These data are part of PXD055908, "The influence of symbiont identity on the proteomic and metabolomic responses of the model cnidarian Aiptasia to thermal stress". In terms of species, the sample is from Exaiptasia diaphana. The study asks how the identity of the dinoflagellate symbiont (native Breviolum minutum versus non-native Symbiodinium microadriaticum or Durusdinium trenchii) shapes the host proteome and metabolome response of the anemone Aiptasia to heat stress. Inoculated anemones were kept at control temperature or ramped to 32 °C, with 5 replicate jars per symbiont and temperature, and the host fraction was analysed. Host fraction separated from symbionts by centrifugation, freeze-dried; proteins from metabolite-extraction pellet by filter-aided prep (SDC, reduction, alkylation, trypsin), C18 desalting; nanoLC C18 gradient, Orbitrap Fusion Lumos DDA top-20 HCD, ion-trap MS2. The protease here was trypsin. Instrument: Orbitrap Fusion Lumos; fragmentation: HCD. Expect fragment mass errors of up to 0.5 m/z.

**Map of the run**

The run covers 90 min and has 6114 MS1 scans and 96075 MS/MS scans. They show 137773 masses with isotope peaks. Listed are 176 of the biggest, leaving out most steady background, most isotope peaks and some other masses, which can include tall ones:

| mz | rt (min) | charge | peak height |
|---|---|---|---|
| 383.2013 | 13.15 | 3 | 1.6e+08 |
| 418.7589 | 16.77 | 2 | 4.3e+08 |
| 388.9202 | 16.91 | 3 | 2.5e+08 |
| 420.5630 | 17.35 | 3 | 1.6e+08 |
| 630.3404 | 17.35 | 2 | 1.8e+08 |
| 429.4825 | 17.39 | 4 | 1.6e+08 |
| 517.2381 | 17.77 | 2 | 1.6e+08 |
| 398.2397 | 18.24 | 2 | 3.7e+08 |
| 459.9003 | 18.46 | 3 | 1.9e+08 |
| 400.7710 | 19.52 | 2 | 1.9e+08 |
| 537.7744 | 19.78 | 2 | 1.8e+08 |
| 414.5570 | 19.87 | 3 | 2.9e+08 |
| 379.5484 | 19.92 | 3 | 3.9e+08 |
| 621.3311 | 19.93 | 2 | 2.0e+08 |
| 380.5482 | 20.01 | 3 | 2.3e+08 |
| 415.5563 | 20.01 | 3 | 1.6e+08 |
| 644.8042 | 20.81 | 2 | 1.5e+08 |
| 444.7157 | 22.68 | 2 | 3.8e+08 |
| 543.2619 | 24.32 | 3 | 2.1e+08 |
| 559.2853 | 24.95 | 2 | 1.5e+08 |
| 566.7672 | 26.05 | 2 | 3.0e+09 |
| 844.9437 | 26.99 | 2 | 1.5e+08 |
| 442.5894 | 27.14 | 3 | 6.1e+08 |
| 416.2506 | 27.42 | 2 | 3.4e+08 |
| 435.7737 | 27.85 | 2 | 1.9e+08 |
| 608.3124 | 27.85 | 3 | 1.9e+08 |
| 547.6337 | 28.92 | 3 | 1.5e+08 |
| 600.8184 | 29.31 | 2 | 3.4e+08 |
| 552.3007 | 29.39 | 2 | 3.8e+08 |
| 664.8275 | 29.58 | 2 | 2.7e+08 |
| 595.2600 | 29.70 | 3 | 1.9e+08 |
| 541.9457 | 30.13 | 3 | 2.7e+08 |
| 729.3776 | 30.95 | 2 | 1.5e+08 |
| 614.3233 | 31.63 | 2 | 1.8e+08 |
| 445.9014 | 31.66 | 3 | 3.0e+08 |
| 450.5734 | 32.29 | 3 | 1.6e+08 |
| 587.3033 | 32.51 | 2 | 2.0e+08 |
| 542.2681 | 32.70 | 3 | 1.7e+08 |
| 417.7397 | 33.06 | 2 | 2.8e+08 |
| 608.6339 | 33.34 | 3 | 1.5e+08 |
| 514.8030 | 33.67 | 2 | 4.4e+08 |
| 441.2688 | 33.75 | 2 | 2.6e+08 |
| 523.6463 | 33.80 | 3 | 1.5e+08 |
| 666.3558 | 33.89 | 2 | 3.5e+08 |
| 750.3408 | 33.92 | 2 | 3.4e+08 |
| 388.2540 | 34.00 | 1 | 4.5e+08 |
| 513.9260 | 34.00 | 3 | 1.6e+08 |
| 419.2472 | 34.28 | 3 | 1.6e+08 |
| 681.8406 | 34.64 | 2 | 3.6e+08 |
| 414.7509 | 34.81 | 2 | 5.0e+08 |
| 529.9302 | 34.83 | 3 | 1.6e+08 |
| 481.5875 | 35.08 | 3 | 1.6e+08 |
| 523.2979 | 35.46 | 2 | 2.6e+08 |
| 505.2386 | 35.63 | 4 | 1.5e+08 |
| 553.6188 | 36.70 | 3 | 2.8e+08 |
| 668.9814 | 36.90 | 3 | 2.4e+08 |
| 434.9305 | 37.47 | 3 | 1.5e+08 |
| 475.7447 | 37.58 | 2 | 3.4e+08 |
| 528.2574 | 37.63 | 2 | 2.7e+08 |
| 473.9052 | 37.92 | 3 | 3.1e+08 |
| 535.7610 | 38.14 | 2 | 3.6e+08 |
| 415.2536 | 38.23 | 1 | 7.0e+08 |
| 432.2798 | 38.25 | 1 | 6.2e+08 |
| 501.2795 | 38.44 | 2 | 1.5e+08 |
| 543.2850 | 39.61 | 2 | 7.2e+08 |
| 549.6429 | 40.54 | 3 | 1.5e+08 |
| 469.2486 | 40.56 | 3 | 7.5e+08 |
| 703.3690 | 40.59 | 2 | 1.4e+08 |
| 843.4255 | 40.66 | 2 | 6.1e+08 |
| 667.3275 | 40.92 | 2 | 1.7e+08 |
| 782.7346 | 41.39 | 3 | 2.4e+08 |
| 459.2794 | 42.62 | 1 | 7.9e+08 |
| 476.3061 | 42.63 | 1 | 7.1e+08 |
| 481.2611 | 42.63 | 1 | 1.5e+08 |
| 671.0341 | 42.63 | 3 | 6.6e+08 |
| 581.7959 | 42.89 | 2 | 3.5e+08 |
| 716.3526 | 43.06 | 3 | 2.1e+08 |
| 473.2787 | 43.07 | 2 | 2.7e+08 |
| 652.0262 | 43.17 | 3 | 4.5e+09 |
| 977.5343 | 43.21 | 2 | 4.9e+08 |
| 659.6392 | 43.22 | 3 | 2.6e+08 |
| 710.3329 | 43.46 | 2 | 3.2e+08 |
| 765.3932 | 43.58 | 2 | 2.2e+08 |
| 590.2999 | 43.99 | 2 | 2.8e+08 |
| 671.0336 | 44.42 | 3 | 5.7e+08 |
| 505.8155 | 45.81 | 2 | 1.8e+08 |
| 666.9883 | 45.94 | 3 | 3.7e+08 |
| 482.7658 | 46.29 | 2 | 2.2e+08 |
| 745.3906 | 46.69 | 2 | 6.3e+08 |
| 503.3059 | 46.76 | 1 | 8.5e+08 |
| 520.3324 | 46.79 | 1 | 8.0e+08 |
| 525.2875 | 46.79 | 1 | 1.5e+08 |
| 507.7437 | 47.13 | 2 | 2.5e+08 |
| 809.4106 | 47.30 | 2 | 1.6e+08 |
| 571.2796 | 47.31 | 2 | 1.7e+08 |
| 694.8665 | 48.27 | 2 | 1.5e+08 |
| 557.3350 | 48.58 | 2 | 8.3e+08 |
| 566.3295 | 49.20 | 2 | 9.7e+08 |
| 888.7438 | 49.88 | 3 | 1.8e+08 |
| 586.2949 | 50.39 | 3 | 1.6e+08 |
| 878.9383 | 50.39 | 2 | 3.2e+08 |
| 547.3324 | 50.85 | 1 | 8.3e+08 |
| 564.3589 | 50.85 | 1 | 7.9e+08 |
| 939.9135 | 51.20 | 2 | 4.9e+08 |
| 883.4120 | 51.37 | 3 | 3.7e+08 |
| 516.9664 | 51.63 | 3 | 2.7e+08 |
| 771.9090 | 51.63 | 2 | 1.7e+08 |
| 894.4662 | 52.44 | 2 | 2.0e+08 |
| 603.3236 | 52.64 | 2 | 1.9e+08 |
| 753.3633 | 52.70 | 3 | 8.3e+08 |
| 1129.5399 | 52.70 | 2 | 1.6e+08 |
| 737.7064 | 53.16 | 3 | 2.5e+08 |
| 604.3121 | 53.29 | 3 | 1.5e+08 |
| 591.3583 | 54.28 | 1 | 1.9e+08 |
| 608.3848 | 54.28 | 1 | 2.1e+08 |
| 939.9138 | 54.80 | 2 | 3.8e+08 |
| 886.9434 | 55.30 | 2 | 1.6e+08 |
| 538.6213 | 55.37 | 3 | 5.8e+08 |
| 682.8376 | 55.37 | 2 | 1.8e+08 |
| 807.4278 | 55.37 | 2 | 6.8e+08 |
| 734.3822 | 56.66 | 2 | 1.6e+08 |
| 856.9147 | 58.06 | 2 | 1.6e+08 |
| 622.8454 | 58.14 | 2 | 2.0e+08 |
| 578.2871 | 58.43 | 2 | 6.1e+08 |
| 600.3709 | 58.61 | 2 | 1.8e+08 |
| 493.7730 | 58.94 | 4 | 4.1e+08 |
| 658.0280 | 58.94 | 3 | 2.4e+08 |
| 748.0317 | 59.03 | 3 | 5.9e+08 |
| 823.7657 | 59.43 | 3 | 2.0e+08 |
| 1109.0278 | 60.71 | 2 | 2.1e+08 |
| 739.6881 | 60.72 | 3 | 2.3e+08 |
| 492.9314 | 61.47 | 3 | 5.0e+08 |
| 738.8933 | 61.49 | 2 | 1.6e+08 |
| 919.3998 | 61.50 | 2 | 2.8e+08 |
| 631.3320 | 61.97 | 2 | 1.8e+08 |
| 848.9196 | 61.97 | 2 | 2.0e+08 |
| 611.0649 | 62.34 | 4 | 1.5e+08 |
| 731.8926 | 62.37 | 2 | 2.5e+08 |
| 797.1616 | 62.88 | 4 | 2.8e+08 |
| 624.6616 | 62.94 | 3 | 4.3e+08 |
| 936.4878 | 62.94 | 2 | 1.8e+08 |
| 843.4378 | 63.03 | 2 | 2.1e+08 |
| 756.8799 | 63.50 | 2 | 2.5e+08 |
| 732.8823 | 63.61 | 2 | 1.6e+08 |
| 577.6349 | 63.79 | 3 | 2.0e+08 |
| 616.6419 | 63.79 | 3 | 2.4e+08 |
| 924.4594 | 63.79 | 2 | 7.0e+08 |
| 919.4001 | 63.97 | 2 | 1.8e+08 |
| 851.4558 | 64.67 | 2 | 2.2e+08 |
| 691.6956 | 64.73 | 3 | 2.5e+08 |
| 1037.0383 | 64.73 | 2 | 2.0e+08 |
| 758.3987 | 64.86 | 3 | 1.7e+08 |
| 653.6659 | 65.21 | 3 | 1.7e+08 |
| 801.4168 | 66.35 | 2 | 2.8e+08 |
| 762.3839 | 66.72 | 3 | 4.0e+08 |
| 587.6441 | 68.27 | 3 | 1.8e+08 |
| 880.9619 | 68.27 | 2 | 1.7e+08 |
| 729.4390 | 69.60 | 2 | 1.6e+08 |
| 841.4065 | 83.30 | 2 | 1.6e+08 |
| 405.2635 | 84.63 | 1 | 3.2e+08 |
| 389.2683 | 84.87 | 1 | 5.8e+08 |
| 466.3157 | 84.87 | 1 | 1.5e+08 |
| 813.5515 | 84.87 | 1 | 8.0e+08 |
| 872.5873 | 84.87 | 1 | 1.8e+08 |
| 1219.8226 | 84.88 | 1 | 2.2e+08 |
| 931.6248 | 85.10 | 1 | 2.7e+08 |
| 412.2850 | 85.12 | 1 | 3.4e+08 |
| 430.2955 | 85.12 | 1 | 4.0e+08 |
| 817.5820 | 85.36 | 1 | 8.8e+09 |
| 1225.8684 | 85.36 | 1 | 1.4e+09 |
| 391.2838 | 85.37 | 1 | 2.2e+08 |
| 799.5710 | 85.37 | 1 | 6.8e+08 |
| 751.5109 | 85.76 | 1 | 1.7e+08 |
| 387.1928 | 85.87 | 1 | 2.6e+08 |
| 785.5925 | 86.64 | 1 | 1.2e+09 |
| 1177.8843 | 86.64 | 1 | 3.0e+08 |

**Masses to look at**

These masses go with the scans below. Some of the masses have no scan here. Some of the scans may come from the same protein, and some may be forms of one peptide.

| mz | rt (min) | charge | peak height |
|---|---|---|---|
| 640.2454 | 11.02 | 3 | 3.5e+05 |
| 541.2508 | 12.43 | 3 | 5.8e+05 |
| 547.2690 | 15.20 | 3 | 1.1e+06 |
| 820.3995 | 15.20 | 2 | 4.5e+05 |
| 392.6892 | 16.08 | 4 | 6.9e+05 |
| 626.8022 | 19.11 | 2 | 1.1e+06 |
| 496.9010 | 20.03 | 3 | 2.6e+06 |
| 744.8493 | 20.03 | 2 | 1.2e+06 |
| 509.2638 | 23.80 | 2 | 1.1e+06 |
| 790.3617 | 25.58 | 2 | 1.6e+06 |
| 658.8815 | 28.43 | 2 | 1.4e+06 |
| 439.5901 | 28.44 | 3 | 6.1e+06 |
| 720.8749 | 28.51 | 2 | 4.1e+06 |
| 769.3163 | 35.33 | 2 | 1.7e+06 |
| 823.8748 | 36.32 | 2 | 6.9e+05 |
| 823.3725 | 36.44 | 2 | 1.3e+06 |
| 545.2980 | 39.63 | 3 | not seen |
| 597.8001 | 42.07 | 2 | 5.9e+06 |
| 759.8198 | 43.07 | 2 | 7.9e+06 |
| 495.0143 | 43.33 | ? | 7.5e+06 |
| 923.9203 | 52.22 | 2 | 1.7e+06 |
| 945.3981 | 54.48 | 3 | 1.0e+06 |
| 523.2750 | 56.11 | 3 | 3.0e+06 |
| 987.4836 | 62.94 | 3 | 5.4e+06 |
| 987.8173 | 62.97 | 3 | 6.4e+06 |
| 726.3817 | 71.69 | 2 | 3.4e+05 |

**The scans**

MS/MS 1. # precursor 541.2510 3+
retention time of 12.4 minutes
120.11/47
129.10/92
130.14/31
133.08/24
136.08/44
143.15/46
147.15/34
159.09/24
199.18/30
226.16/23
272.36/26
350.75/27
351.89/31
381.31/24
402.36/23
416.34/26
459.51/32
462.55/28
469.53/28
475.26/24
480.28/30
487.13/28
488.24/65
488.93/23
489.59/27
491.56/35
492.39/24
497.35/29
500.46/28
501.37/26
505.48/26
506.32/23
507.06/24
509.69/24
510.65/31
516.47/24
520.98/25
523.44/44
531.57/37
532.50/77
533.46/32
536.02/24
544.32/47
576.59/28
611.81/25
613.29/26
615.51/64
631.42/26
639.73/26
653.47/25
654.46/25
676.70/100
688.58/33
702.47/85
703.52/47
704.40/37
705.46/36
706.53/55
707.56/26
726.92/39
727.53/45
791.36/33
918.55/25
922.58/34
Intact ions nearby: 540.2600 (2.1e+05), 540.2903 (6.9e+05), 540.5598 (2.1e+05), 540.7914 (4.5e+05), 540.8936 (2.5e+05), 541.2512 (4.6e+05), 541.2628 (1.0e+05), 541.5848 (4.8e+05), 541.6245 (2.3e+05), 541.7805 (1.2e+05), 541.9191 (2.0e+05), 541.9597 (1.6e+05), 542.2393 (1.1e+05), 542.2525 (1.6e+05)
Ions assigned: 147.15 is y1 | 402.36 is y3 | 615.51 is y6 | 702.47 is y7 | 351.89 is y7++ | 416.34 is y8++ | 918.55 is y9 | 381.31 is b4 | 544.32 is b5 | 791.36 is b7 | 136.08 is imm. Y | 703.52 is y7 isotope
Candidate peptides: {"HADGYC[Carbamidomethyl]SESGGVVRK": "99%"}
From: Sushi, von Willebrand factor type A, EGF and pentraxin domain-containing protein 1-like (A0A913XUJ7)

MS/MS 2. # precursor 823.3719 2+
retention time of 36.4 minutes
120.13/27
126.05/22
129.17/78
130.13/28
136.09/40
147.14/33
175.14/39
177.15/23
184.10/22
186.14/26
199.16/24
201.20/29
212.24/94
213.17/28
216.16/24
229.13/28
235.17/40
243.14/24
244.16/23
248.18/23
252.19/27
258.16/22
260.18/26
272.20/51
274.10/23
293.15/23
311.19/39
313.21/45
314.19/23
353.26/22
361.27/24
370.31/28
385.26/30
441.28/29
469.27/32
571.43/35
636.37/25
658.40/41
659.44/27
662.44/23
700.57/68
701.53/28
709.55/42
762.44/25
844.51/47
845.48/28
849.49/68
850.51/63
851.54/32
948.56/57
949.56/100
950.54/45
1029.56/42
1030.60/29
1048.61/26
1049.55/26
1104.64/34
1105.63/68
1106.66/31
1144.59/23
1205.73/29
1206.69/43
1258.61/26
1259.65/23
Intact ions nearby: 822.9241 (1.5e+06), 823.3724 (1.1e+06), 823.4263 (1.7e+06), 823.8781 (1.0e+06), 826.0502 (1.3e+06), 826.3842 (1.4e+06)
Ions assigned: 175.14 is y1 | 272.20 is y2 | 385.26 is y3 | 571.43 is y5 | 658.40 is y6 | 844.51 is y7 | 1029.56 is y9 | 1144.59 is y10 | 1258.61 is y11 | 260.18 is b2 | 370.31 is b3-H2O | 845.48 is y7 isotope | 1030.60 is y9 isotope | 1259.65 is y11 isotope
Candidate peptides: {"VC[Carbamidomethyl]QNDGQWSGELPR": "90%"}
From: Sushi, von Willebrand factor type A, EGF and pentraxin domain-containing protein 1-like (A0A913XUJ7)

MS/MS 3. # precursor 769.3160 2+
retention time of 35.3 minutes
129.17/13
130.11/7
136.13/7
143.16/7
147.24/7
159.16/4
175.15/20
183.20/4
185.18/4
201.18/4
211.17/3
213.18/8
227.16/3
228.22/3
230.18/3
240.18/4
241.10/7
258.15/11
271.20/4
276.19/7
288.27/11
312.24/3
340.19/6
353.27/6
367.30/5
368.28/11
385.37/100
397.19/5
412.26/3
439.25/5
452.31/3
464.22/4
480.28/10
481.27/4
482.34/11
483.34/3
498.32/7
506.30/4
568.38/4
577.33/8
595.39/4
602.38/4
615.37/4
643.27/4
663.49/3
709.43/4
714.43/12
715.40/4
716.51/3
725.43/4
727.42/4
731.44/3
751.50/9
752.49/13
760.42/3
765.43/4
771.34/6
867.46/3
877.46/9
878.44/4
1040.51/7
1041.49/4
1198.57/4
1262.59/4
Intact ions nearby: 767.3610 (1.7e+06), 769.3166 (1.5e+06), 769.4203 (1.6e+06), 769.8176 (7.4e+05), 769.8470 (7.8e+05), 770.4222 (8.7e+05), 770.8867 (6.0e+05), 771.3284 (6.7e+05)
Ions assigned: 147.24 is y1 | 276.19 is y2 | 506.30 is y4 | 577.33 is y5 | 714.43 is y6 | 877.46 is y7 | 439.25 is y7++ | 1040.51 is y8 | 1198.57 is y10 | 241.10 is b2 | 340.19 is b3 | 397.19 is b4 | 498.32 is b5 | 1262.59 is b11 | 129.17 is y1-H2O | 258.15 is y2-H2O | 480.28 is b5-H2O | 643.27 is b6-H2O | 213.18 is a2 | 312.24 is a3 | 760.42 is prec-H2O++ | 136.13 is imm. Y | 481.27 is b5-H2O isotope | 715.40 is y6 isotope | 878.44 is y7 isotope | 1041.49 is y8 isotope
Candidate peptides: {"C[Pyro-carbamidomethyl]PVGTYYHADDEK": "70%"}
From: Sushi, von Willebrand factor type A, EGF and pentraxin domain-containing protein 1-like (A0A913XUJ7), if the peptide is right

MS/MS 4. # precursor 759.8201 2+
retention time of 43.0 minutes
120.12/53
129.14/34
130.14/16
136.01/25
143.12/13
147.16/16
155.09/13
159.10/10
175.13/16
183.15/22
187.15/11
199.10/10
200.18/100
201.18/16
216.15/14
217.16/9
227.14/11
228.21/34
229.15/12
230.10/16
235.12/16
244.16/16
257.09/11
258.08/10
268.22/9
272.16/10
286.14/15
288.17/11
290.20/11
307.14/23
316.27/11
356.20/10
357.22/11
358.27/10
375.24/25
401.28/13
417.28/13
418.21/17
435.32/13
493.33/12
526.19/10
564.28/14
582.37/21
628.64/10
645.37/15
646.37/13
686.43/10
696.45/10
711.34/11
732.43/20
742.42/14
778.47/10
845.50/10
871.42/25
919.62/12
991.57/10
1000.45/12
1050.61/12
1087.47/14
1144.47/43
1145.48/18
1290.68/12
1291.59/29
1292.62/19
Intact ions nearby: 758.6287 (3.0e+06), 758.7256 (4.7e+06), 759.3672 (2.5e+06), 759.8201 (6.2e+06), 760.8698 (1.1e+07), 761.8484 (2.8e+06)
Ions assigned: 147.16 is y1 | 307.14 is y2 | 435.32 is y3 | 582.37 is y4 | 711.34 is y5 | 871.42 is y6 | 1000.45 is y7 | 1087.47 is y8 | 1144.47 is y9 | 1291.59 is y10 | 228.21 is b2 | 375.24 is b3 | 129.14 is y1-H2O | 290.20 is y2-NH3 | 417.28 is y3-H2O | 418.21 is y3-NH3 | 564.28 is y4-H2O | 357.22 is b3-H2O | 200.18 is a2 | 120.12 is imm. F | 1145.48 is y9 isotope | 1292.62 is y10 isotope
Candidate peptides: {"NLFGSEC[Carbamidomethyl]EFQC[Carbamidomethyl]K": "99%"}
From: Sushi, von Willebrand factor type A, EGF and pentraxin domain-containing protein 1-like (A0A913XUJ7)

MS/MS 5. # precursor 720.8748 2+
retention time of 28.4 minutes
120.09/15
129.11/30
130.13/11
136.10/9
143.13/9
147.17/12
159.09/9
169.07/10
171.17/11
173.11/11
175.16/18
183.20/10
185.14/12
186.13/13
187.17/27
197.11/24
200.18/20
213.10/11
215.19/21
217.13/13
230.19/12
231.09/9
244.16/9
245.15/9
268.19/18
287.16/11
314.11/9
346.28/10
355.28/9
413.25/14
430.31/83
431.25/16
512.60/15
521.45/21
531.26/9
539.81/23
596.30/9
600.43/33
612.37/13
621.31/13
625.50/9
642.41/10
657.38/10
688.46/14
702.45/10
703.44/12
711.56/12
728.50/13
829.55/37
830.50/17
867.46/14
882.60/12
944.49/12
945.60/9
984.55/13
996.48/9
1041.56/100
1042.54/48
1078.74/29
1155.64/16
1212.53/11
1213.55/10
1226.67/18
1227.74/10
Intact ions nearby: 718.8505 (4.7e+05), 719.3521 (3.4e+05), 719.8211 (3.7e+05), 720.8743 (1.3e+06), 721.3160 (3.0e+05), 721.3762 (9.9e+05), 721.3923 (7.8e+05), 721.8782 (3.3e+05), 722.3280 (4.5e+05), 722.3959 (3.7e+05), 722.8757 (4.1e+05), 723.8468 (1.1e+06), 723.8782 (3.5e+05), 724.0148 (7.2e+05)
Ions assigned: 175.16 is y1 | 430.31 is y4 | 600.43 is y6 | 728.50 is y7 | 829.55 is y8 | 944.49 is y9 | 1041.56 is y10 | 521.45 is y10++ | 1155.64 is y11 | 1226.67 is y12 | 215.19 is b2 | 612.37 is b6 | 413.25 is y4-NH3 | 197.11 is b2-H2O | 268.19 is b3-H2O | 187.17 is a2 | 431.25 is y4 isotope | 830.50 is y8 isotope | 945.60 is y9 isotope | 1042.54 is y10 isotope | 1227.74 is y12 isotope
Candidate peptides: {"ITANPDTQGIPTGR": "99%"}
From: Sortilin-related receptor (A0A913YJY4)

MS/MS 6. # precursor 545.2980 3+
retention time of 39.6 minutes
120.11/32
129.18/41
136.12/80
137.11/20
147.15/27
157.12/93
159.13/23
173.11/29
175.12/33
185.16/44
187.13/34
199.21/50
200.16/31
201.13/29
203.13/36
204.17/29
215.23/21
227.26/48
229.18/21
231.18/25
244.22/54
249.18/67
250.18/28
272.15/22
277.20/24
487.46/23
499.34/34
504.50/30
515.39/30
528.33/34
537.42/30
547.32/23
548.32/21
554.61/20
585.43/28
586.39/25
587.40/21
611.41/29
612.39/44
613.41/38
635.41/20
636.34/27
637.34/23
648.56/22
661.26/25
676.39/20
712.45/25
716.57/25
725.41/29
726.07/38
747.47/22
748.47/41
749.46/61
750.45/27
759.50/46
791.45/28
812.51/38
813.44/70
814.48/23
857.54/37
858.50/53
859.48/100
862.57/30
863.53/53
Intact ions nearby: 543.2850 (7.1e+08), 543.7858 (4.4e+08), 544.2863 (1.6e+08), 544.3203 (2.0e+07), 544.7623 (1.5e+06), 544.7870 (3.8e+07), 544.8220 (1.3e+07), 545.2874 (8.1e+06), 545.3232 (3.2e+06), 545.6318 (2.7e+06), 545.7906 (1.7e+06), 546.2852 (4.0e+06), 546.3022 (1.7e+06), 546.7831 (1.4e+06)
Ions assigned: 147.15 is y1 | 244.22 is y2 | 499.34 is y5 | 612.39 is y6 | 504.50 is y9++ | 611.41 is y11++ | 661.26 is y12++ | 725.41 is y13++ | 185.16 is b2 | 129.18 is y1-H2O | 157.12 is a2
Candidate peptides: {"AIEVLTHEEIPSAPK": "99%"}
From: Sortilin-related receptor (A0A913YJY4)

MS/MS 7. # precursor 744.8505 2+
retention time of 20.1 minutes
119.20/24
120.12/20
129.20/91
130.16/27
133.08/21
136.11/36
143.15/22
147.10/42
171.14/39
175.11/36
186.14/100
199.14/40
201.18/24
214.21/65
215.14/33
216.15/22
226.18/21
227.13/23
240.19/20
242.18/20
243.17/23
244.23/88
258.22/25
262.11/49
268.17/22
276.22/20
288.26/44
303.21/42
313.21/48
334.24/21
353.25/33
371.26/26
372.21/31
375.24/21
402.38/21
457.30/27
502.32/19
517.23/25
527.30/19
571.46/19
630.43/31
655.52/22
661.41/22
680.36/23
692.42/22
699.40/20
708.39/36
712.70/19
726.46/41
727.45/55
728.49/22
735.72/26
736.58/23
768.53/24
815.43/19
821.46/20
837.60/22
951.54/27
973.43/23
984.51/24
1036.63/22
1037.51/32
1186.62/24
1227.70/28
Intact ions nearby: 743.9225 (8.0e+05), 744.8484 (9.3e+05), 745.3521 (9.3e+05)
Ions assigned: 147.10 is y1 | 244.23 is y2 | 457.30 is y4 | 708.39 is y6 | 951.54 is y8 | 1227.70 is y10 | 262.11 is b2 | 129.20 is y1-H2O | 226.18 is y2-H2O | 227.13 is y2-NH3 | 735.72 is prec-H2O++ | 136.11 is imm. Y
Candidate peptides: {"TC[Carbamidomethyl]YLDQNHNVPK": "98%"}
From: Sortilin-related receptor (A0A913YJY4)

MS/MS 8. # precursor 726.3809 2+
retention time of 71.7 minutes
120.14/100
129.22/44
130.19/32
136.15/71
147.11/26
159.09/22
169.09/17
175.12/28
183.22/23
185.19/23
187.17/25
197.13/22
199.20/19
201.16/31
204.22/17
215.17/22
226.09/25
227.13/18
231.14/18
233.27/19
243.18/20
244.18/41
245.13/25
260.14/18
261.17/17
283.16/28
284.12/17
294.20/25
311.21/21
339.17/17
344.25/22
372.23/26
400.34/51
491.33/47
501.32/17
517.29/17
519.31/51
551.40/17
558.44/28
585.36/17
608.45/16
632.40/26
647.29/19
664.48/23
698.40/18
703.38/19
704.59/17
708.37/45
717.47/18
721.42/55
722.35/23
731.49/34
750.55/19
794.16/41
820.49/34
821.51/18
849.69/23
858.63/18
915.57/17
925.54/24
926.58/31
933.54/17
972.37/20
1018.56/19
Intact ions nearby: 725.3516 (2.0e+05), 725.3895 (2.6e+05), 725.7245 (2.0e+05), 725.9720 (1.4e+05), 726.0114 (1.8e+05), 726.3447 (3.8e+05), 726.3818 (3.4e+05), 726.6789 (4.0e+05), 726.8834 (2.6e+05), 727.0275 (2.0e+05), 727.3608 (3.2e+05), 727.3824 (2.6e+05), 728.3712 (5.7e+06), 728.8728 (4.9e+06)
Ions assigned: 147.11 is y1 | 204.22 is y2 | 400.34 is y4 | 558.44 is y6 | 721.42 is y7 | 820.49 is y8 | 372.23 is b3 | 519.31 is b4 | 632.40 is b5 | 731.49 is b6 | 129.22 is y1-H2O | 187.17 is y2-NH3 | 915.57 is y9-H2O | 344.25 is a3 | 491.33 is a4 | 501.32 is b4-H2O or y5 | 933.54 is y9 or b8-H2O | 717.47 is prec-H2O++ | 120.14 is imm. F | 136.15 is imm. Y | 722.35 is y7 isotope | 821.51 is y8 isotope
Candidate peptides: {"[Gln->pyro-Glu]-QPYFLVYGTPVGK": "99%"}
From: Sortilin-related receptor (A0A913YJY4)

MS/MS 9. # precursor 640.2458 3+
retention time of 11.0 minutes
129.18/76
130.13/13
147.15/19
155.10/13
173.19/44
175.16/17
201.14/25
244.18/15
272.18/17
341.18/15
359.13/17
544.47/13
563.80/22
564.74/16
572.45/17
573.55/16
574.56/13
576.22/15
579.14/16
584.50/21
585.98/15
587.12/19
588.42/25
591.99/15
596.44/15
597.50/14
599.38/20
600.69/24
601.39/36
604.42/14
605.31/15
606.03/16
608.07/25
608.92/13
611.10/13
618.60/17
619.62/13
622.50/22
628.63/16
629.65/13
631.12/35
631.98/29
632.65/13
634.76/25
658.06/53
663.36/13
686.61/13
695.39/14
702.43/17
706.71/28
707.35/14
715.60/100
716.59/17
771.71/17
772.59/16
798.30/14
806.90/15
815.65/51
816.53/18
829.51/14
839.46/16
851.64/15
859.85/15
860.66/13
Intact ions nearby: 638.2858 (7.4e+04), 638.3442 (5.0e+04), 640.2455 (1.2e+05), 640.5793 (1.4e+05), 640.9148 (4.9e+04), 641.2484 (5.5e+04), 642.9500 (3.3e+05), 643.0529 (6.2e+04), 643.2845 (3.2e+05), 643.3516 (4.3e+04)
Ions assigned: 175.16 is y1 | 601.39 is y4 | 702.43 is y5 | 839.46 is y6 | 572.45 is y9++ | 658.06 is y11++ | 715.60 is y12++ | 815.65 is y14++ | 605.31 is b5 | 359.13 is b3-H2O
Candidate peptides: {"EC[Carbamidomethyl]SIDNGGC[Carbamidomethyl]SHTC[Carbamidomethyl]HER": "99%"}
From: Sushi, von Willebrand factor type A, EGF and pentraxin domain-containing protein 1-like (A0A913XUJ7)

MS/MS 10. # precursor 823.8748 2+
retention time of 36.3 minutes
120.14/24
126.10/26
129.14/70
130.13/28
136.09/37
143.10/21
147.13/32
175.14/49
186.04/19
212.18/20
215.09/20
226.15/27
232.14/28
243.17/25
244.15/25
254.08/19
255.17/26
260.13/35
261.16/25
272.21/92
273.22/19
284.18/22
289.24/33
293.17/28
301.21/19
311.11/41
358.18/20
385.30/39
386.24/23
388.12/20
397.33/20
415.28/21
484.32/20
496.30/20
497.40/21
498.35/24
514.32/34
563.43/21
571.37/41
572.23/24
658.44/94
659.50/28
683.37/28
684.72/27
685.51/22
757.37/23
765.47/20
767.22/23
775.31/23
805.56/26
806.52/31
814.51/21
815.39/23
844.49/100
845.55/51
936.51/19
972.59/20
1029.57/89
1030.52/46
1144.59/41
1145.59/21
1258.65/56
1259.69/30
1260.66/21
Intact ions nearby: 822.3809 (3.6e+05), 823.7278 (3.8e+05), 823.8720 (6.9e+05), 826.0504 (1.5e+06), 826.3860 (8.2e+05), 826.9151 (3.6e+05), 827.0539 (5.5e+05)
Ions assigned: 175.14 is y1 | 272.21 is y2 | 385.30 is y3 | 514.32 is y4 | 571.37 is y5 | 658.44 is y6 | 844.49 is y7 | 972.59 is y8 | 1029.57 is y9 | 1144.59 is y10 | 1258.65 is y11 | 260.13 is b2 | 388.12 is b3 | 255.17 is y2-NH3 | 496.30 is y4-H2O | 497.40 is y4-NH3 | 484.32 is b4-H2O | 232.14 is a2 | 814.51 is prec-H2O++ | 659.50 is y6 isotope | 845.55 is y7 isotope | 1030.52 is y9 isotope | 1145.59 is y10 isotope | 1259.69 is y11 isotope
Candidate peptides: {"VC[Carbamidomethyl]QNDGQWSGELPR picked at isotope +1": "99%"}
From: Sushi, von Willebrand factor type A, EGF and pentraxin domain-containing protein 1-like (A0A913XUJ7)

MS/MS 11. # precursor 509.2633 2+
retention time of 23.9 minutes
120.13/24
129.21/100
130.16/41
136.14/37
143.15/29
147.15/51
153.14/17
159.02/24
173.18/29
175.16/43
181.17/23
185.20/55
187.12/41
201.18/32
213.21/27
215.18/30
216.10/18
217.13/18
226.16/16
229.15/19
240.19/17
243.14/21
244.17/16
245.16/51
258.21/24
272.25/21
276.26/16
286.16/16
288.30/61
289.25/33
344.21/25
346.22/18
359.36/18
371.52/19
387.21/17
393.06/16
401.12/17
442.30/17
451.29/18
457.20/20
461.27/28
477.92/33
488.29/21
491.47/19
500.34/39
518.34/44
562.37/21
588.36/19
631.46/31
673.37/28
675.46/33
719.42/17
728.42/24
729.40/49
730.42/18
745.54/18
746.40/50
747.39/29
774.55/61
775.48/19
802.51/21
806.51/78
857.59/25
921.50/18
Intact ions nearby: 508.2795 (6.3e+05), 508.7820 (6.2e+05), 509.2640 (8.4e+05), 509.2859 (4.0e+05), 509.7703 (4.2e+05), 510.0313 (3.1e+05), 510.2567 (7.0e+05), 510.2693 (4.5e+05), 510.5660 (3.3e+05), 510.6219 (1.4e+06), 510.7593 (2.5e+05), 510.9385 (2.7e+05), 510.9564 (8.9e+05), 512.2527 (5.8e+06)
Ions assigned: 147.15 is y1 | 276.26 is y2 | 461.27 is y5 | 518.34 is y6 | 631.46 is y7 | 746.40 is y8 | 159.02 is b2 | 272.25 is b3 | 387.21 is b4 | 129.21 is y1-H2O | 258.21 is y2-H2O | 728.42 is y8-H2O | 747.39 is y8 isotope
Candidate peptides: {"TGLDLGGGAEK": "99%"}
From: Sushi, von Willebrand factor type A, EGF and pentraxin domain-containing protein 1-like (A0A913XUJ7)

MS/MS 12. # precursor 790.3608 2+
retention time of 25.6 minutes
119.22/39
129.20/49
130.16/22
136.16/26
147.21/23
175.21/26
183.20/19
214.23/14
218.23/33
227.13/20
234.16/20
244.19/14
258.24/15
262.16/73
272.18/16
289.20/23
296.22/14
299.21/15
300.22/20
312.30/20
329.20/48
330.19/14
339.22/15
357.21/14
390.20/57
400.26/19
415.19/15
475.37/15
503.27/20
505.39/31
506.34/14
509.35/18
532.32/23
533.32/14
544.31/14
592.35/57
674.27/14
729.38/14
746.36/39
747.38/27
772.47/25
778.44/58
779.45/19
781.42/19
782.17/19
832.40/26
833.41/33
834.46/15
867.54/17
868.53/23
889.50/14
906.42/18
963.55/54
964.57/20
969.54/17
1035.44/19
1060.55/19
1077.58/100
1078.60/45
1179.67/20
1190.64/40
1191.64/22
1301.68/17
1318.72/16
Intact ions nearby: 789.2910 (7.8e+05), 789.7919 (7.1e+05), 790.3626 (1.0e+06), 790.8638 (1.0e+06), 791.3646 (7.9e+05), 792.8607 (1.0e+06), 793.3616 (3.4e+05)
Ions assigned: 147.21 is y1 | 218.23 is y2 | 505.39 is y5 | 592.35 is y6 | 778.44 is y7 | 906.42 is y8 | 963.55 is y9 | 1077.58 is y10 | 1190.64 is y11 | 1318.72 is y12 | 262.16 is b2 | 390.20 is b3 | 503.27 is b4 | 674.27 is b6 | 129.20 is y1-H2O | 889.50 is y8-NH3 | 1060.55 is y10-NH3 | 1301.68 is y12-NH3 | 244.19 is b2-H2O | 234.16 is a2 | 475.37 is a4 | 781.42 is prec-H2O++ | 506.34 is y5 isotope | 779.45 is y7 isotope | 964.57 is y9 isotope | 1078.60 is y10 isotope | 1191.64 is y11 isotope
Candidate peptides: {"TC[Carbamidomethyl]QINGQWSGTEAK": "99%"}
From: Sushi, von Willebrand factor type A, EGF and pentraxin domain-containing protein 1-like (A0A913XUJ7)

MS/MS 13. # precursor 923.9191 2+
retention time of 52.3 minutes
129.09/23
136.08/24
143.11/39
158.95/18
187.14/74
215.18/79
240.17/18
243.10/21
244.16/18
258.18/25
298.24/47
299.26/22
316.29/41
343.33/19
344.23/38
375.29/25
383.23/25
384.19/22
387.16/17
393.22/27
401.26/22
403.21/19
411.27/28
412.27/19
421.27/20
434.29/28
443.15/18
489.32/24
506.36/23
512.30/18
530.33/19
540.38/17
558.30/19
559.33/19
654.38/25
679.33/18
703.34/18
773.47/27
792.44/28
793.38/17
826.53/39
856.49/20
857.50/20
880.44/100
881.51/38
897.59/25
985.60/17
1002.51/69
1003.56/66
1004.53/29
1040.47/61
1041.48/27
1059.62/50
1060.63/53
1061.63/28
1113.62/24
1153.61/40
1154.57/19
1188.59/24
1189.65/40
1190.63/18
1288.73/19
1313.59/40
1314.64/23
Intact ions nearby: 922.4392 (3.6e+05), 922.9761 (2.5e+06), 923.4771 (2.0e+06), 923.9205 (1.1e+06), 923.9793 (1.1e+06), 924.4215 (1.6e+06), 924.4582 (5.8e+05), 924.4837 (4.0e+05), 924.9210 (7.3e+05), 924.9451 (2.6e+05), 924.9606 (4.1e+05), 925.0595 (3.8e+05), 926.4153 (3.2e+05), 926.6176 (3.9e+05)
Ions assigned: 434.29 is y4 | 654.38 is y6 | 880.44 is y8 | 1040.47 is y9 | 1153.61 is y10 | 1313.59 is y11 | 258.18 is b3 | 421.27 is b4 | 129.09 is y1-H2O | 240.17 is b3-H2O | 403.21 is b4-H2O | 143.11 is a2 | 393.22 is a4 | 506.36 is a5 | 136.08 is imm. Y | 881.51 is y8 isotope | 1041.48 is y9 isotope | 1154.57 is y10 isotope | 1314.64 is y11 isotope
Candidate peptides: {"IGSYIC[Carbamidomethyl]LC[Carbamidomethyl]PEGYTGEK": "99%"}
From: Sushi, von Willebrand factor type A, EGF and pentraxin domain-containing protein 1-like (A0A913XUJ7)

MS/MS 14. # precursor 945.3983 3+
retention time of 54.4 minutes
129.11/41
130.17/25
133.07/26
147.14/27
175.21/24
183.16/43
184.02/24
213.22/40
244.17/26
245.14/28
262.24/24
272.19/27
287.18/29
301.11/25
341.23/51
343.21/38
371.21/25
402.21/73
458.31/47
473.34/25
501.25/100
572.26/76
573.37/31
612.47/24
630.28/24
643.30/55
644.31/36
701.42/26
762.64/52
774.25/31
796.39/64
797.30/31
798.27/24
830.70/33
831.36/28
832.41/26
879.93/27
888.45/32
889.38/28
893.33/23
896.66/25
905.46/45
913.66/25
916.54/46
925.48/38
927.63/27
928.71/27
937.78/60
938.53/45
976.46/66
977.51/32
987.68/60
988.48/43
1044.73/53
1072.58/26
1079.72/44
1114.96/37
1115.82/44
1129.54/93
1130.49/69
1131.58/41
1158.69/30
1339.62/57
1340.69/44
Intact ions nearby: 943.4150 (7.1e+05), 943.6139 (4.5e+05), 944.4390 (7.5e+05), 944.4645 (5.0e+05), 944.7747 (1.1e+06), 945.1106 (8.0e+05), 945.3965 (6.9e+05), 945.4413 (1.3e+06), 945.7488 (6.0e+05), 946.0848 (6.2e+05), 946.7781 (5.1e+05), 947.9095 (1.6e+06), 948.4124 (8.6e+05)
Ions assigned: 175.21 is y1 | 796.39 is y6 | 925.48 is y7 | 1072.58 is y8 | 1129.54 is y9 | 1339.62 is y11 | 879.93 is y14++ | 287.18 is y2-NH3 | 301.11 is b3-H2O | 643.30 is b6-H2O | 701.42 is b7-NH3 | 797.30 is y6 isotope | 1130.49 is y9 isotope | 1340.69 is y11 isotope
Candidate peptides: {"GTC[Carbamidomethyl]VENGAGTQC[Carbamidomethyl]VC[Carbamidomethyl]PIGFEGQFC[Carbamidomethyl]ER picked at isotope +1": "90%"}
From: Sushi, von Willebrand factor type A, EGF and pentraxin domain-containing protein 1-like (A0A913XUJ7)

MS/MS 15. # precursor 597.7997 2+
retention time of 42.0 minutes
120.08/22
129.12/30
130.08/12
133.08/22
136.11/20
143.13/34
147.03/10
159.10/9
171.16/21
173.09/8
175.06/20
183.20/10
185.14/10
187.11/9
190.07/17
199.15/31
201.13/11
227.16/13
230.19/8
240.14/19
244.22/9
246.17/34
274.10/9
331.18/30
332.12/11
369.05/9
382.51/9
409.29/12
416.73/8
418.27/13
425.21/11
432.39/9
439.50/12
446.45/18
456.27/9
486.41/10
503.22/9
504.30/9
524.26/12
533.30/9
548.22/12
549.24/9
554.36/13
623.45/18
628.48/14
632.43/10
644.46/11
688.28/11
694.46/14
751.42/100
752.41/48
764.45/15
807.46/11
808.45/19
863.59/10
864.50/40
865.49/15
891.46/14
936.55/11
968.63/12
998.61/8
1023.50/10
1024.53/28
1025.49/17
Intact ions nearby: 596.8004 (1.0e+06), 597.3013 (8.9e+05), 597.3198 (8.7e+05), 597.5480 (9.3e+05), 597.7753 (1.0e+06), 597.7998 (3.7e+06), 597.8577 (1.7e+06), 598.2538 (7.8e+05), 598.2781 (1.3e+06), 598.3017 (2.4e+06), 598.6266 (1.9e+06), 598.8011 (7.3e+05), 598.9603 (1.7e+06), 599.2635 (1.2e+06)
Ions assigned: 175.06 is y1 | 409.29 is y3 | 524.26 is y4 | 623.45 is y5 | 694.46 is y6 | 751.42 is y7 | 864.50 is y8 | 1024.53 is y9 | 171.16 is b2 | 331.18 is b3 | 554.36 is b6-H2O | 143.13 is a2 | 120.08 is imm. F | 752.41 is y7 isotope | 865.49 is y8 isotope | 1025.49 is y9 isotope
Candidate peptides: {"AVC[Carbamidomethyl]IGAVDSFR": "99%"}
From: Sushi, von Willebrand factor type A, EGF and pentraxin domain-containing protein 1-like (A0A913XUJ7)

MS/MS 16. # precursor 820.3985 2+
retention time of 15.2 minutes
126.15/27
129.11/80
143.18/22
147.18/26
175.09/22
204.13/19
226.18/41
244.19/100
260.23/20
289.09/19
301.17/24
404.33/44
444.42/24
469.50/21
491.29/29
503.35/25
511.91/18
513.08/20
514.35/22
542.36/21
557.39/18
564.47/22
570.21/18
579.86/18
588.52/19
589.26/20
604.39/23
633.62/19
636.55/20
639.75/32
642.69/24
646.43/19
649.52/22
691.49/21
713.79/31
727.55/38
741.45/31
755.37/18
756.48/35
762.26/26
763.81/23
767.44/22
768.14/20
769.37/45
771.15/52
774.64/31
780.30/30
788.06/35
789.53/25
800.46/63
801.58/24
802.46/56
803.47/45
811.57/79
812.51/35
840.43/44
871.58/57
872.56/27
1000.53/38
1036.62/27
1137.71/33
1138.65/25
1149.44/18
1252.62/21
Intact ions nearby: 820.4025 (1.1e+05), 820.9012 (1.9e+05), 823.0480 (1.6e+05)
Ions assigned: 147.18 is y1 | 244.19 is y2 | 404.33 is y3 | 491.29 is y4 | 604.39 is y5 | 800.46 is y7 | 871.58 is y8 | 1000.53 is y9 | 1137.71 is y10 | 1252.62 is y11 | 771.15 is y13++ | 260.23 is b2 | 503.35 is b4 | 769.37 is b6 | 840.43 is b7 | 469.50 is b8++ | 1036.62 is b9 | 129.11 is y1-H2O | 226.18 is y2-H2O | 811.57 is prec-H2O++ | 801.58 is y7 isotope | 872.56 is y8 isotope | 1138.65 is y10 isotope
Candidate peptides: {"VC[Carbamidomethyl]KDHEAPVLSC[Carbamidomethyl]PK": "99%"}
From: Sushi, von Willebrand factor type A, EGF and pentraxin domain-containing protein 1-like (A0A913XUJ7)

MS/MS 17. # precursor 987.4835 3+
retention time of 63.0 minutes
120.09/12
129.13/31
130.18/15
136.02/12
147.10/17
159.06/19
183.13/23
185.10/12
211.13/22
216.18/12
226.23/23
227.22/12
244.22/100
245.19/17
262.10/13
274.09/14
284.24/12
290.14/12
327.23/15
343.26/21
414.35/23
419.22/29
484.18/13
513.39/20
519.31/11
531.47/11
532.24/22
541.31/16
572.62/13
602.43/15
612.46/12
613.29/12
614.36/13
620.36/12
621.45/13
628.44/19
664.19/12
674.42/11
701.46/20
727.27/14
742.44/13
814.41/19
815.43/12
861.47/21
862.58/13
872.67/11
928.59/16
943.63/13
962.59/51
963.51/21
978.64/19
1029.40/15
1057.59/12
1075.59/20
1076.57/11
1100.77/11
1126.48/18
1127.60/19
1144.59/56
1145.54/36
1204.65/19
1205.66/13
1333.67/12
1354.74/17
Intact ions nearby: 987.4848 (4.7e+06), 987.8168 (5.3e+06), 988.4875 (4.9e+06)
Ions assigned: 147.10 is y1 | 244.22 is y2 | 343.26 is y3 | 414.35 is y4 | 614.36 is y6 | 701.46 is y7 | 861.47 is y8 | 962.59 is y9 | 1075.59 is y10 | 1204.65 is y11 | 1333.67 is y12 | 185.10 is b2 | 513.39 is b5 | 628.44 is b6 | 928.59 is b8 | 1029.40 is b9 | 1144.59 is b10 | 621.45 is b11++ | 1354.74 is b12 | 943.63 is b16++ | 129.13 is y1-H2O | 226.23 is y2-H2O | 1057.59 is y10-H2O | 1126.48 is b10-H2O | 814.41 is b7 or b14++ | 159.06 is imm. W | 862.58 is y8 isotope | 963.51 is y9 isotope | 1076.57 is y10 isotope | 1145.54 is b10 isotope | 1205.66 is y11 isotope
Candidate peptides: {"SPTKVDWNTDPIIC[Carbamidomethyl]EEITC[Carbamidomethyl]SSLAVPK": "99%"}
From: Sushi, von Willebrand factor type A, EGF and pentraxin domain-containing protein 1-like (A0A913XUJ7)

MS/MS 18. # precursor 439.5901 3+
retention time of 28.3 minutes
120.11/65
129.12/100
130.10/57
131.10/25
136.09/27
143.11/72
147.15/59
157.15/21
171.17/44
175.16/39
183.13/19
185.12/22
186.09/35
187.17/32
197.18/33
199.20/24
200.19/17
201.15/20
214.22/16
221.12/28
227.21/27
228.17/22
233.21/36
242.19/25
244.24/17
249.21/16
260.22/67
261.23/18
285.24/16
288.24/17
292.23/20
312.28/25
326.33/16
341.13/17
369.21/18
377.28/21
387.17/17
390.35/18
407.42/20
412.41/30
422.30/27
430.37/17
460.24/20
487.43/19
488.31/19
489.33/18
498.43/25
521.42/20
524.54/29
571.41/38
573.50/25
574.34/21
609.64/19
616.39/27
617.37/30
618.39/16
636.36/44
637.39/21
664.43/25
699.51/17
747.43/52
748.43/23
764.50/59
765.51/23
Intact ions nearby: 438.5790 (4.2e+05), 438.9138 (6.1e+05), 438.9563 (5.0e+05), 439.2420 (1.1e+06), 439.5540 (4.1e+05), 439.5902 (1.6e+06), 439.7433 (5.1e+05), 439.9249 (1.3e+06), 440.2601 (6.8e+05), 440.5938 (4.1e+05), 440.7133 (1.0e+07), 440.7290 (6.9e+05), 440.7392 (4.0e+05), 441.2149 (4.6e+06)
Ions assigned: 147.15 is y1 | 260.22 is y2 | 571.41 is y5 | 699.51 is y6 | 524.54 is y9++ | 609.64 is y11++ | 171.17 is b2 | 422.30 is b8++ | 129.12 is y1-H2O | 143.11 is a2 | 242.19 is a3 or y2-H2O | 136.09 is imm. Y
Candidate peptides: {"VAVGQYKPVDLK": "99%"}
From: Sushi, von Willebrand factor type A, EGF and pentraxin domain-containing protein 1-like (A0A913XUJ7)

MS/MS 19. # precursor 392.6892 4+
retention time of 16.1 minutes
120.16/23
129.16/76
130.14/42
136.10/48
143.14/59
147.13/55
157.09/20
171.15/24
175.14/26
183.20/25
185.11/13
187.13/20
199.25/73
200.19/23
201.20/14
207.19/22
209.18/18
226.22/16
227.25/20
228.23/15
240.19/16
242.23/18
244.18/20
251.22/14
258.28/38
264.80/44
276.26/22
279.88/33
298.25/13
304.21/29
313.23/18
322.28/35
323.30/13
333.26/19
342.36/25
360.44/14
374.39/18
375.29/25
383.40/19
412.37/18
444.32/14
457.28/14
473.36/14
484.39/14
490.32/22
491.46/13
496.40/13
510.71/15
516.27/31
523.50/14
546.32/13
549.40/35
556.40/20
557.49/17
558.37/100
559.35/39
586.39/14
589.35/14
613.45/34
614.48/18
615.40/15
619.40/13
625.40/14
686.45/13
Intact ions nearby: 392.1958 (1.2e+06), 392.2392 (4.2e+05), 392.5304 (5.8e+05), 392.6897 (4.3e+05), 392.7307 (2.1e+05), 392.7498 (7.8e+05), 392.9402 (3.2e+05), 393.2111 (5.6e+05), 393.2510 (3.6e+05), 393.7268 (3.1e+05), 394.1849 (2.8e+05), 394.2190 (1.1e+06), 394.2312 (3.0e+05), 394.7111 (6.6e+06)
Ions assigned: none
Candidate peptides: no confident match

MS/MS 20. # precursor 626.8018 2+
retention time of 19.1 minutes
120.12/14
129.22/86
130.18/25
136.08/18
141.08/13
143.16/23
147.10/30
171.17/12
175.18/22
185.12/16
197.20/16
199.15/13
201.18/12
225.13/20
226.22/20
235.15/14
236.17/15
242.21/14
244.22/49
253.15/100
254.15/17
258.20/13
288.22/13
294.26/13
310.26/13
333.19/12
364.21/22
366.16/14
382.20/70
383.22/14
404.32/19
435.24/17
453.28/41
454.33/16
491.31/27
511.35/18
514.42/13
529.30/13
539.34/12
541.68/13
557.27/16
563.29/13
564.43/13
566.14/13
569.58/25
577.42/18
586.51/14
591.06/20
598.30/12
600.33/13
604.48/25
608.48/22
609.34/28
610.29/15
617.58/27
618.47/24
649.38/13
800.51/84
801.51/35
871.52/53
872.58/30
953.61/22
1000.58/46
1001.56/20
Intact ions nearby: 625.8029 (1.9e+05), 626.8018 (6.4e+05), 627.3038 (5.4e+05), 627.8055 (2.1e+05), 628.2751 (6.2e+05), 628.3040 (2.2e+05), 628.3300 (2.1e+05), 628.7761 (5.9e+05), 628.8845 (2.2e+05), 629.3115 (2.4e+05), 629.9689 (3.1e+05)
Relative to scan 16, this peptide measures about 387.19 Da lighter. The peaks in common include that scan's y1, y2, y3, y4, y5, y7, y8 and y9. Shifted by that mass: scan 16's b6 to 382.20 (b3 here), b7 to 453.28 (b4 here), b9 to 649.38 (b6 here).
Ions assigned: 147.10 is y1 | 244.22 is y2 | 404.32 is y3 | 491.31 is y4 | 604.48 is y5 | 800.51 is y7 | 871.52 is y8 | 1000.58 is y9 | 569.58 is y10++ | 253.15 is b2 | 382.20 is b3 | 453.28 is b4 | 649.38 is b6 | 129.22 is y1-H2O | 226.22 is y2-H2O | 235.15 is b2-H2O | 364.21 is b3-H2O | 435.24 is b4-H2O | 225.13 is a2 | 383.22 is b3 isotope | 454.33 is b4 isotope | 801.51 is y7 isotope | 872.58 is y8 isotope | 1001.56 is y9 isotope
Candidate peptides: {"DHEAPVLSC[Carbamidomethyl]PK": "99%"}
From: Sushi, von Willebrand factor type A, EGF and pentraxin domain-containing protein 1-like (A0A913XUJ7)

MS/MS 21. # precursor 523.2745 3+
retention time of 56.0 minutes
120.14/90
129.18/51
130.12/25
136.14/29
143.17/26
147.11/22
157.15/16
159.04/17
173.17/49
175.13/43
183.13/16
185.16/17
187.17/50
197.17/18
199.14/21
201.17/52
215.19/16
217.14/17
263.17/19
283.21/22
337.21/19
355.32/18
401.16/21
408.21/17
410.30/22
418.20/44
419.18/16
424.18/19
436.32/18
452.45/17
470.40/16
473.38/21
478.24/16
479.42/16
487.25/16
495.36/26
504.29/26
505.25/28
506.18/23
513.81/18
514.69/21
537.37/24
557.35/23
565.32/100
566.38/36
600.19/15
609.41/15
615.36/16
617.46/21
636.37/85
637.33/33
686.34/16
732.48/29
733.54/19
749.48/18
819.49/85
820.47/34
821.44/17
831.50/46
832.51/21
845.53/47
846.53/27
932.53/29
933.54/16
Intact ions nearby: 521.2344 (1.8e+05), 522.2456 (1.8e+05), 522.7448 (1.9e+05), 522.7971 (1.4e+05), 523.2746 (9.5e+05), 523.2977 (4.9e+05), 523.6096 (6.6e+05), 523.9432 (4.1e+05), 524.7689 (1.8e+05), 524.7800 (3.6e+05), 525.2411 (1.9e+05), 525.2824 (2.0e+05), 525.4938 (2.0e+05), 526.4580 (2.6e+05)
Ions assigned: 175.13 is y1 | 418.20 is y3 | 565.32 is y4 | 283.21 is y4++ | 636.37 is y5 | 749.48 is y6 | 355.32 is b3 | 557.35 is b5 | 819.49 is b7 | 410.30 is b7++ | 932.53 is b8 | 157.15 is y1-H2O | 401.16 is y3-NH3 or b7-H2O++ | 120.14 is imm. F | 419.18 is y3 isotope | 566.38 is y4 isotope | 637.33 is y5 isotope | 820.47 is b7 isotope | 933.54 is b8 isotope
Candidate peptides: {"KLLSDFDLAFQDR": "99%"}
From: Sushi, von Willebrand factor type A, EGF and pentraxin domain-containing protein 1-like (A0A913XUJ7)

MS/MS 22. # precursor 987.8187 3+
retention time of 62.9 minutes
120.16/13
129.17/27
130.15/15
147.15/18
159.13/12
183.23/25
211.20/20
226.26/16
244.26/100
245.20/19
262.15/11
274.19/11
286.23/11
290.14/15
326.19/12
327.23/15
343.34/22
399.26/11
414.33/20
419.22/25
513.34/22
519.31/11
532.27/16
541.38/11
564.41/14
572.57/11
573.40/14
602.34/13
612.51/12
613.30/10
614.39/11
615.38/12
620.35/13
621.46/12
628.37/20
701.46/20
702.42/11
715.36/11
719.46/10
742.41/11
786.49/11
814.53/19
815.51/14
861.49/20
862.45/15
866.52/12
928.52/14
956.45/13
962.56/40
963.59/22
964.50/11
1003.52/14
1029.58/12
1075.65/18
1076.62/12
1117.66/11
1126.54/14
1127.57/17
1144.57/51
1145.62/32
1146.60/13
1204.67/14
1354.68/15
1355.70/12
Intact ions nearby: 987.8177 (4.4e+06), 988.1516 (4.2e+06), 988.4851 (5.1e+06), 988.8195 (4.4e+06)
Ions assigned: 147.15 is y1 | 244.26 is y2 | 343.34 is y3 | 614.39 is y6 | 701.46 is y7 | 861.49 is y8 | 962.56 is y9 | 1075.65 is y10 | 1204.67 is y11 | 286.23 is b3 | 513.34 is b5 | 628.37 is b6 | 928.52 is b8 | 1029.58 is b9 | 1144.57 is b10 | 1354.68 is b12 | 129.17 is y1-H2O | 226.26 is y2-H2O | 1126.54 is b10-H2O | 1127.57 is b10-NH3 | 786.49 is a7 | 414.33 is y4 or b4 | 814.53 is b7 or b14++ | 159.13 is imm. W | 702.42 is y7 isotope | 963.59 is y9 isotope | 1076.62 is y10 isotope | 1145.62 is b10 isotope | 1355.70 is b12 isotope
Candidate peptides: {"SPTKVDWNTDPIIC[Carbamidomethyl]EEITC[Carbamidomethyl]SSLAVPK picked at isotope +1": "99%"}
From: Sushi, von Willebrand factor type A, EGF and pentraxin domain-containing protein 1-like (A0A913XUJ7)

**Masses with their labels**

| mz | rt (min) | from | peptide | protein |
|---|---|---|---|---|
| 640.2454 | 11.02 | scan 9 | EC[Carbamidomethyl]SIDNGGC[Carbamidomethyl]SHTC[Carbamidomethyl]HER | Sushi, von Willebrand factor type A, EGF and pentraxin domain-containing protein 1-like (A0A913XUJ7) |
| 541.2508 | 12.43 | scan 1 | HADGYC[Carbamidomethyl]SESGGVVRK | Sushi, von Willebrand factor type A, EGF and pentraxin domain-containing protein 1-like (A0A913XUJ7) |
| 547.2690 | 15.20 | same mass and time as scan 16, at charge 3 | VC[Carbamidomethyl]KDHEAPVLSC[Carbamidomethyl]PK | Sushi, von Willebrand factor type A, EGF and pentraxin domain-containing protein 1-like (A0A913XUJ7) |
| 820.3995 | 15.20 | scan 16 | VC[Carbamidomethyl]KDHEAPVLSC[Carbamidomethyl]PK | Sushi, von Willebrand factor type A, EGF and pentraxin domain-containing protein 1-like (A0A913XUJ7) |
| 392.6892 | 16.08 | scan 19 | no label | - |
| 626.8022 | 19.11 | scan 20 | DHEAPVLSC[Carbamidomethyl]PK | Sushi, von Willebrand factor type A, EGF and pentraxin domain-containing protein 1-like (A0A913XUJ7) |
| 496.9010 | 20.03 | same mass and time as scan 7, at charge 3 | TC[Carbamidomethyl]YLDQNHNVPK | Sortilin-related receptor (A0A913YJY4) |
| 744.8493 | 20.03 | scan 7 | TC[Carbamidomethyl]YLDQNHNVPK | Sortilin-related receptor (A0A913YJY4) |
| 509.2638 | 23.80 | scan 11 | TGLDLGGGAEK | Sushi, von Willebrand factor type A, EGF and pentraxin domain-containing protein 1-like (A0A913XUJ7) |
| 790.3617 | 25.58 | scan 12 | TC[Carbamidomethyl]QINGQWSGTEAK | Sushi, von Willebrand factor type A, EGF and pentraxin domain-containing protein 1-like (A0A913XUJ7) |
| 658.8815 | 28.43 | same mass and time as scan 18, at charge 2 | VAVGQYKPVDLK | Sushi, von Willebrand factor type A, EGF and pentraxin domain-containing protein 1-like (A0A913XUJ7) |
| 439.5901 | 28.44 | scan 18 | VAVGQYKPVDLK | Sushi, von Willebrand factor type A, EGF and pentraxin domain-containing protein 1-like (A0A913XUJ7) |
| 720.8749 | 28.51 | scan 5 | ITANPDTQGIPTGR | Sortilin-related receptor (A0A913YJY4) |
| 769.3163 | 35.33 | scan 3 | C[Pyro-carbamidomethyl]PVGTYYHADDEK (uncertain) | Sushi, von Willebrand factor type A, EGF and pentraxin domain-containing protein 1-like (A0A913XUJ7), if the peptide is right |
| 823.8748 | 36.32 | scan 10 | VC[Carbamidomethyl]QNDGQWSGELPR picked at isotope +1 | Sushi, von Willebrand factor type A, EGF and pentraxin domain-containing protein 1-like (A0A913XUJ7) |
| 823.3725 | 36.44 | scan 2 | VC[Carbamidomethyl]QNDGQWSGELPR | Sushi, von Willebrand factor type A, EGF and pentraxin domain-containing protein 1-like (A0A913XUJ7) |
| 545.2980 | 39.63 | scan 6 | AIEVLTHEEIPSAPK | Sortilin-related receptor (A0A913YJY4) |
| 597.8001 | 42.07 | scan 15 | AVC[Carbamidomethyl]IGAVDSFR | Sushi, von Willebrand factor type A, EGF and pentraxin domain-containing protein 1-like (A0A913XUJ7) |
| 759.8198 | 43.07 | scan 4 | NLFGSEC[Carbamidomethyl]EFQC[Carbamidomethyl]K | Sushi, von Willebrand factor type A, EGF and pentraxin domain-containing protein 1-like (A0A913XUJ7) |
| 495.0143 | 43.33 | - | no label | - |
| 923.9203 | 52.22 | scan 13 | IGSYIC[Carbamidomethyl]LC[Carbamidomethyl]PEGYTGEK | Sushi, von Willebrand factor type A, EGF and pentraxin domain-containing protein 1-like (A0A913XUJ7) |
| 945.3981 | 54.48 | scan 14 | GTC[Carbamidomethyl]VENGAGTQC[Carbamidomethyl]VC[Carbamidomethyl]PIGFEGQFC[Carbamidomethyl]ER picked at isotope +1 | Sushi, von Willebrand factor type A, EGF and pentraxin domain-containing protein 1-like (A0A913XUJ7) |
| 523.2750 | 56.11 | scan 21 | KLLSDFDLAFQDR | Sushi, von Willebrand factor type A, EGF and pentraxin domain-containing protein 1-like (A0A913XUJ7) |
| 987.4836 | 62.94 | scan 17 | SPTKVDWNTDPIIC[Carbamidomethyl]EEITC[Carbamidomethyl]SSLAVPK | Sushi, von Willebrand factor type A, EGF and pentraxin domain-containing protein 1-like (A0A913XUJ7) |
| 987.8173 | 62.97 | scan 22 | SPTKVDWNTDPIIC[Carbamidomethyl]EEITC[Carbamidomethyl]SSLAVPK picked at isotope +1 | Sushi, von Willebrand factor type A, EGF and pentraxin domain-containing protein 1-like (A0A913XUJ7) |
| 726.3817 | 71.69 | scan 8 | [Gln->pyro-Glu]-QPYFLVYGTPVGK | Sortilin-related receptor (A0A913YJY4) |

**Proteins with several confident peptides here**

- Scans 1, 2, 4, 9, 10, 11, 12, 13, 14, 15, 16, 17, 18, 20, 21 and 22: 14 peptides of Sushi, von Willebrand factor type A, EGF and pentraxin domain-containing protein 1-like (A0A913XUJ7). These scans cover residues 365-376, 394-419, 459-472, 484-495, 544-557, 936-946, 951-965, 1207-1222, 1239-1263, 1277-1287, 1378-1390, 1964-1979 and 2148-2161 of its 2638 residues. Scan 3 may belong here too.
- Scans 5, 6, 7 and 8: 4 peptides of Sortilin-related receptor (A0A913YJY4). These scans cover residues 573-585, 636-647, 736-749 and 1282-1296 of its 1612 residues.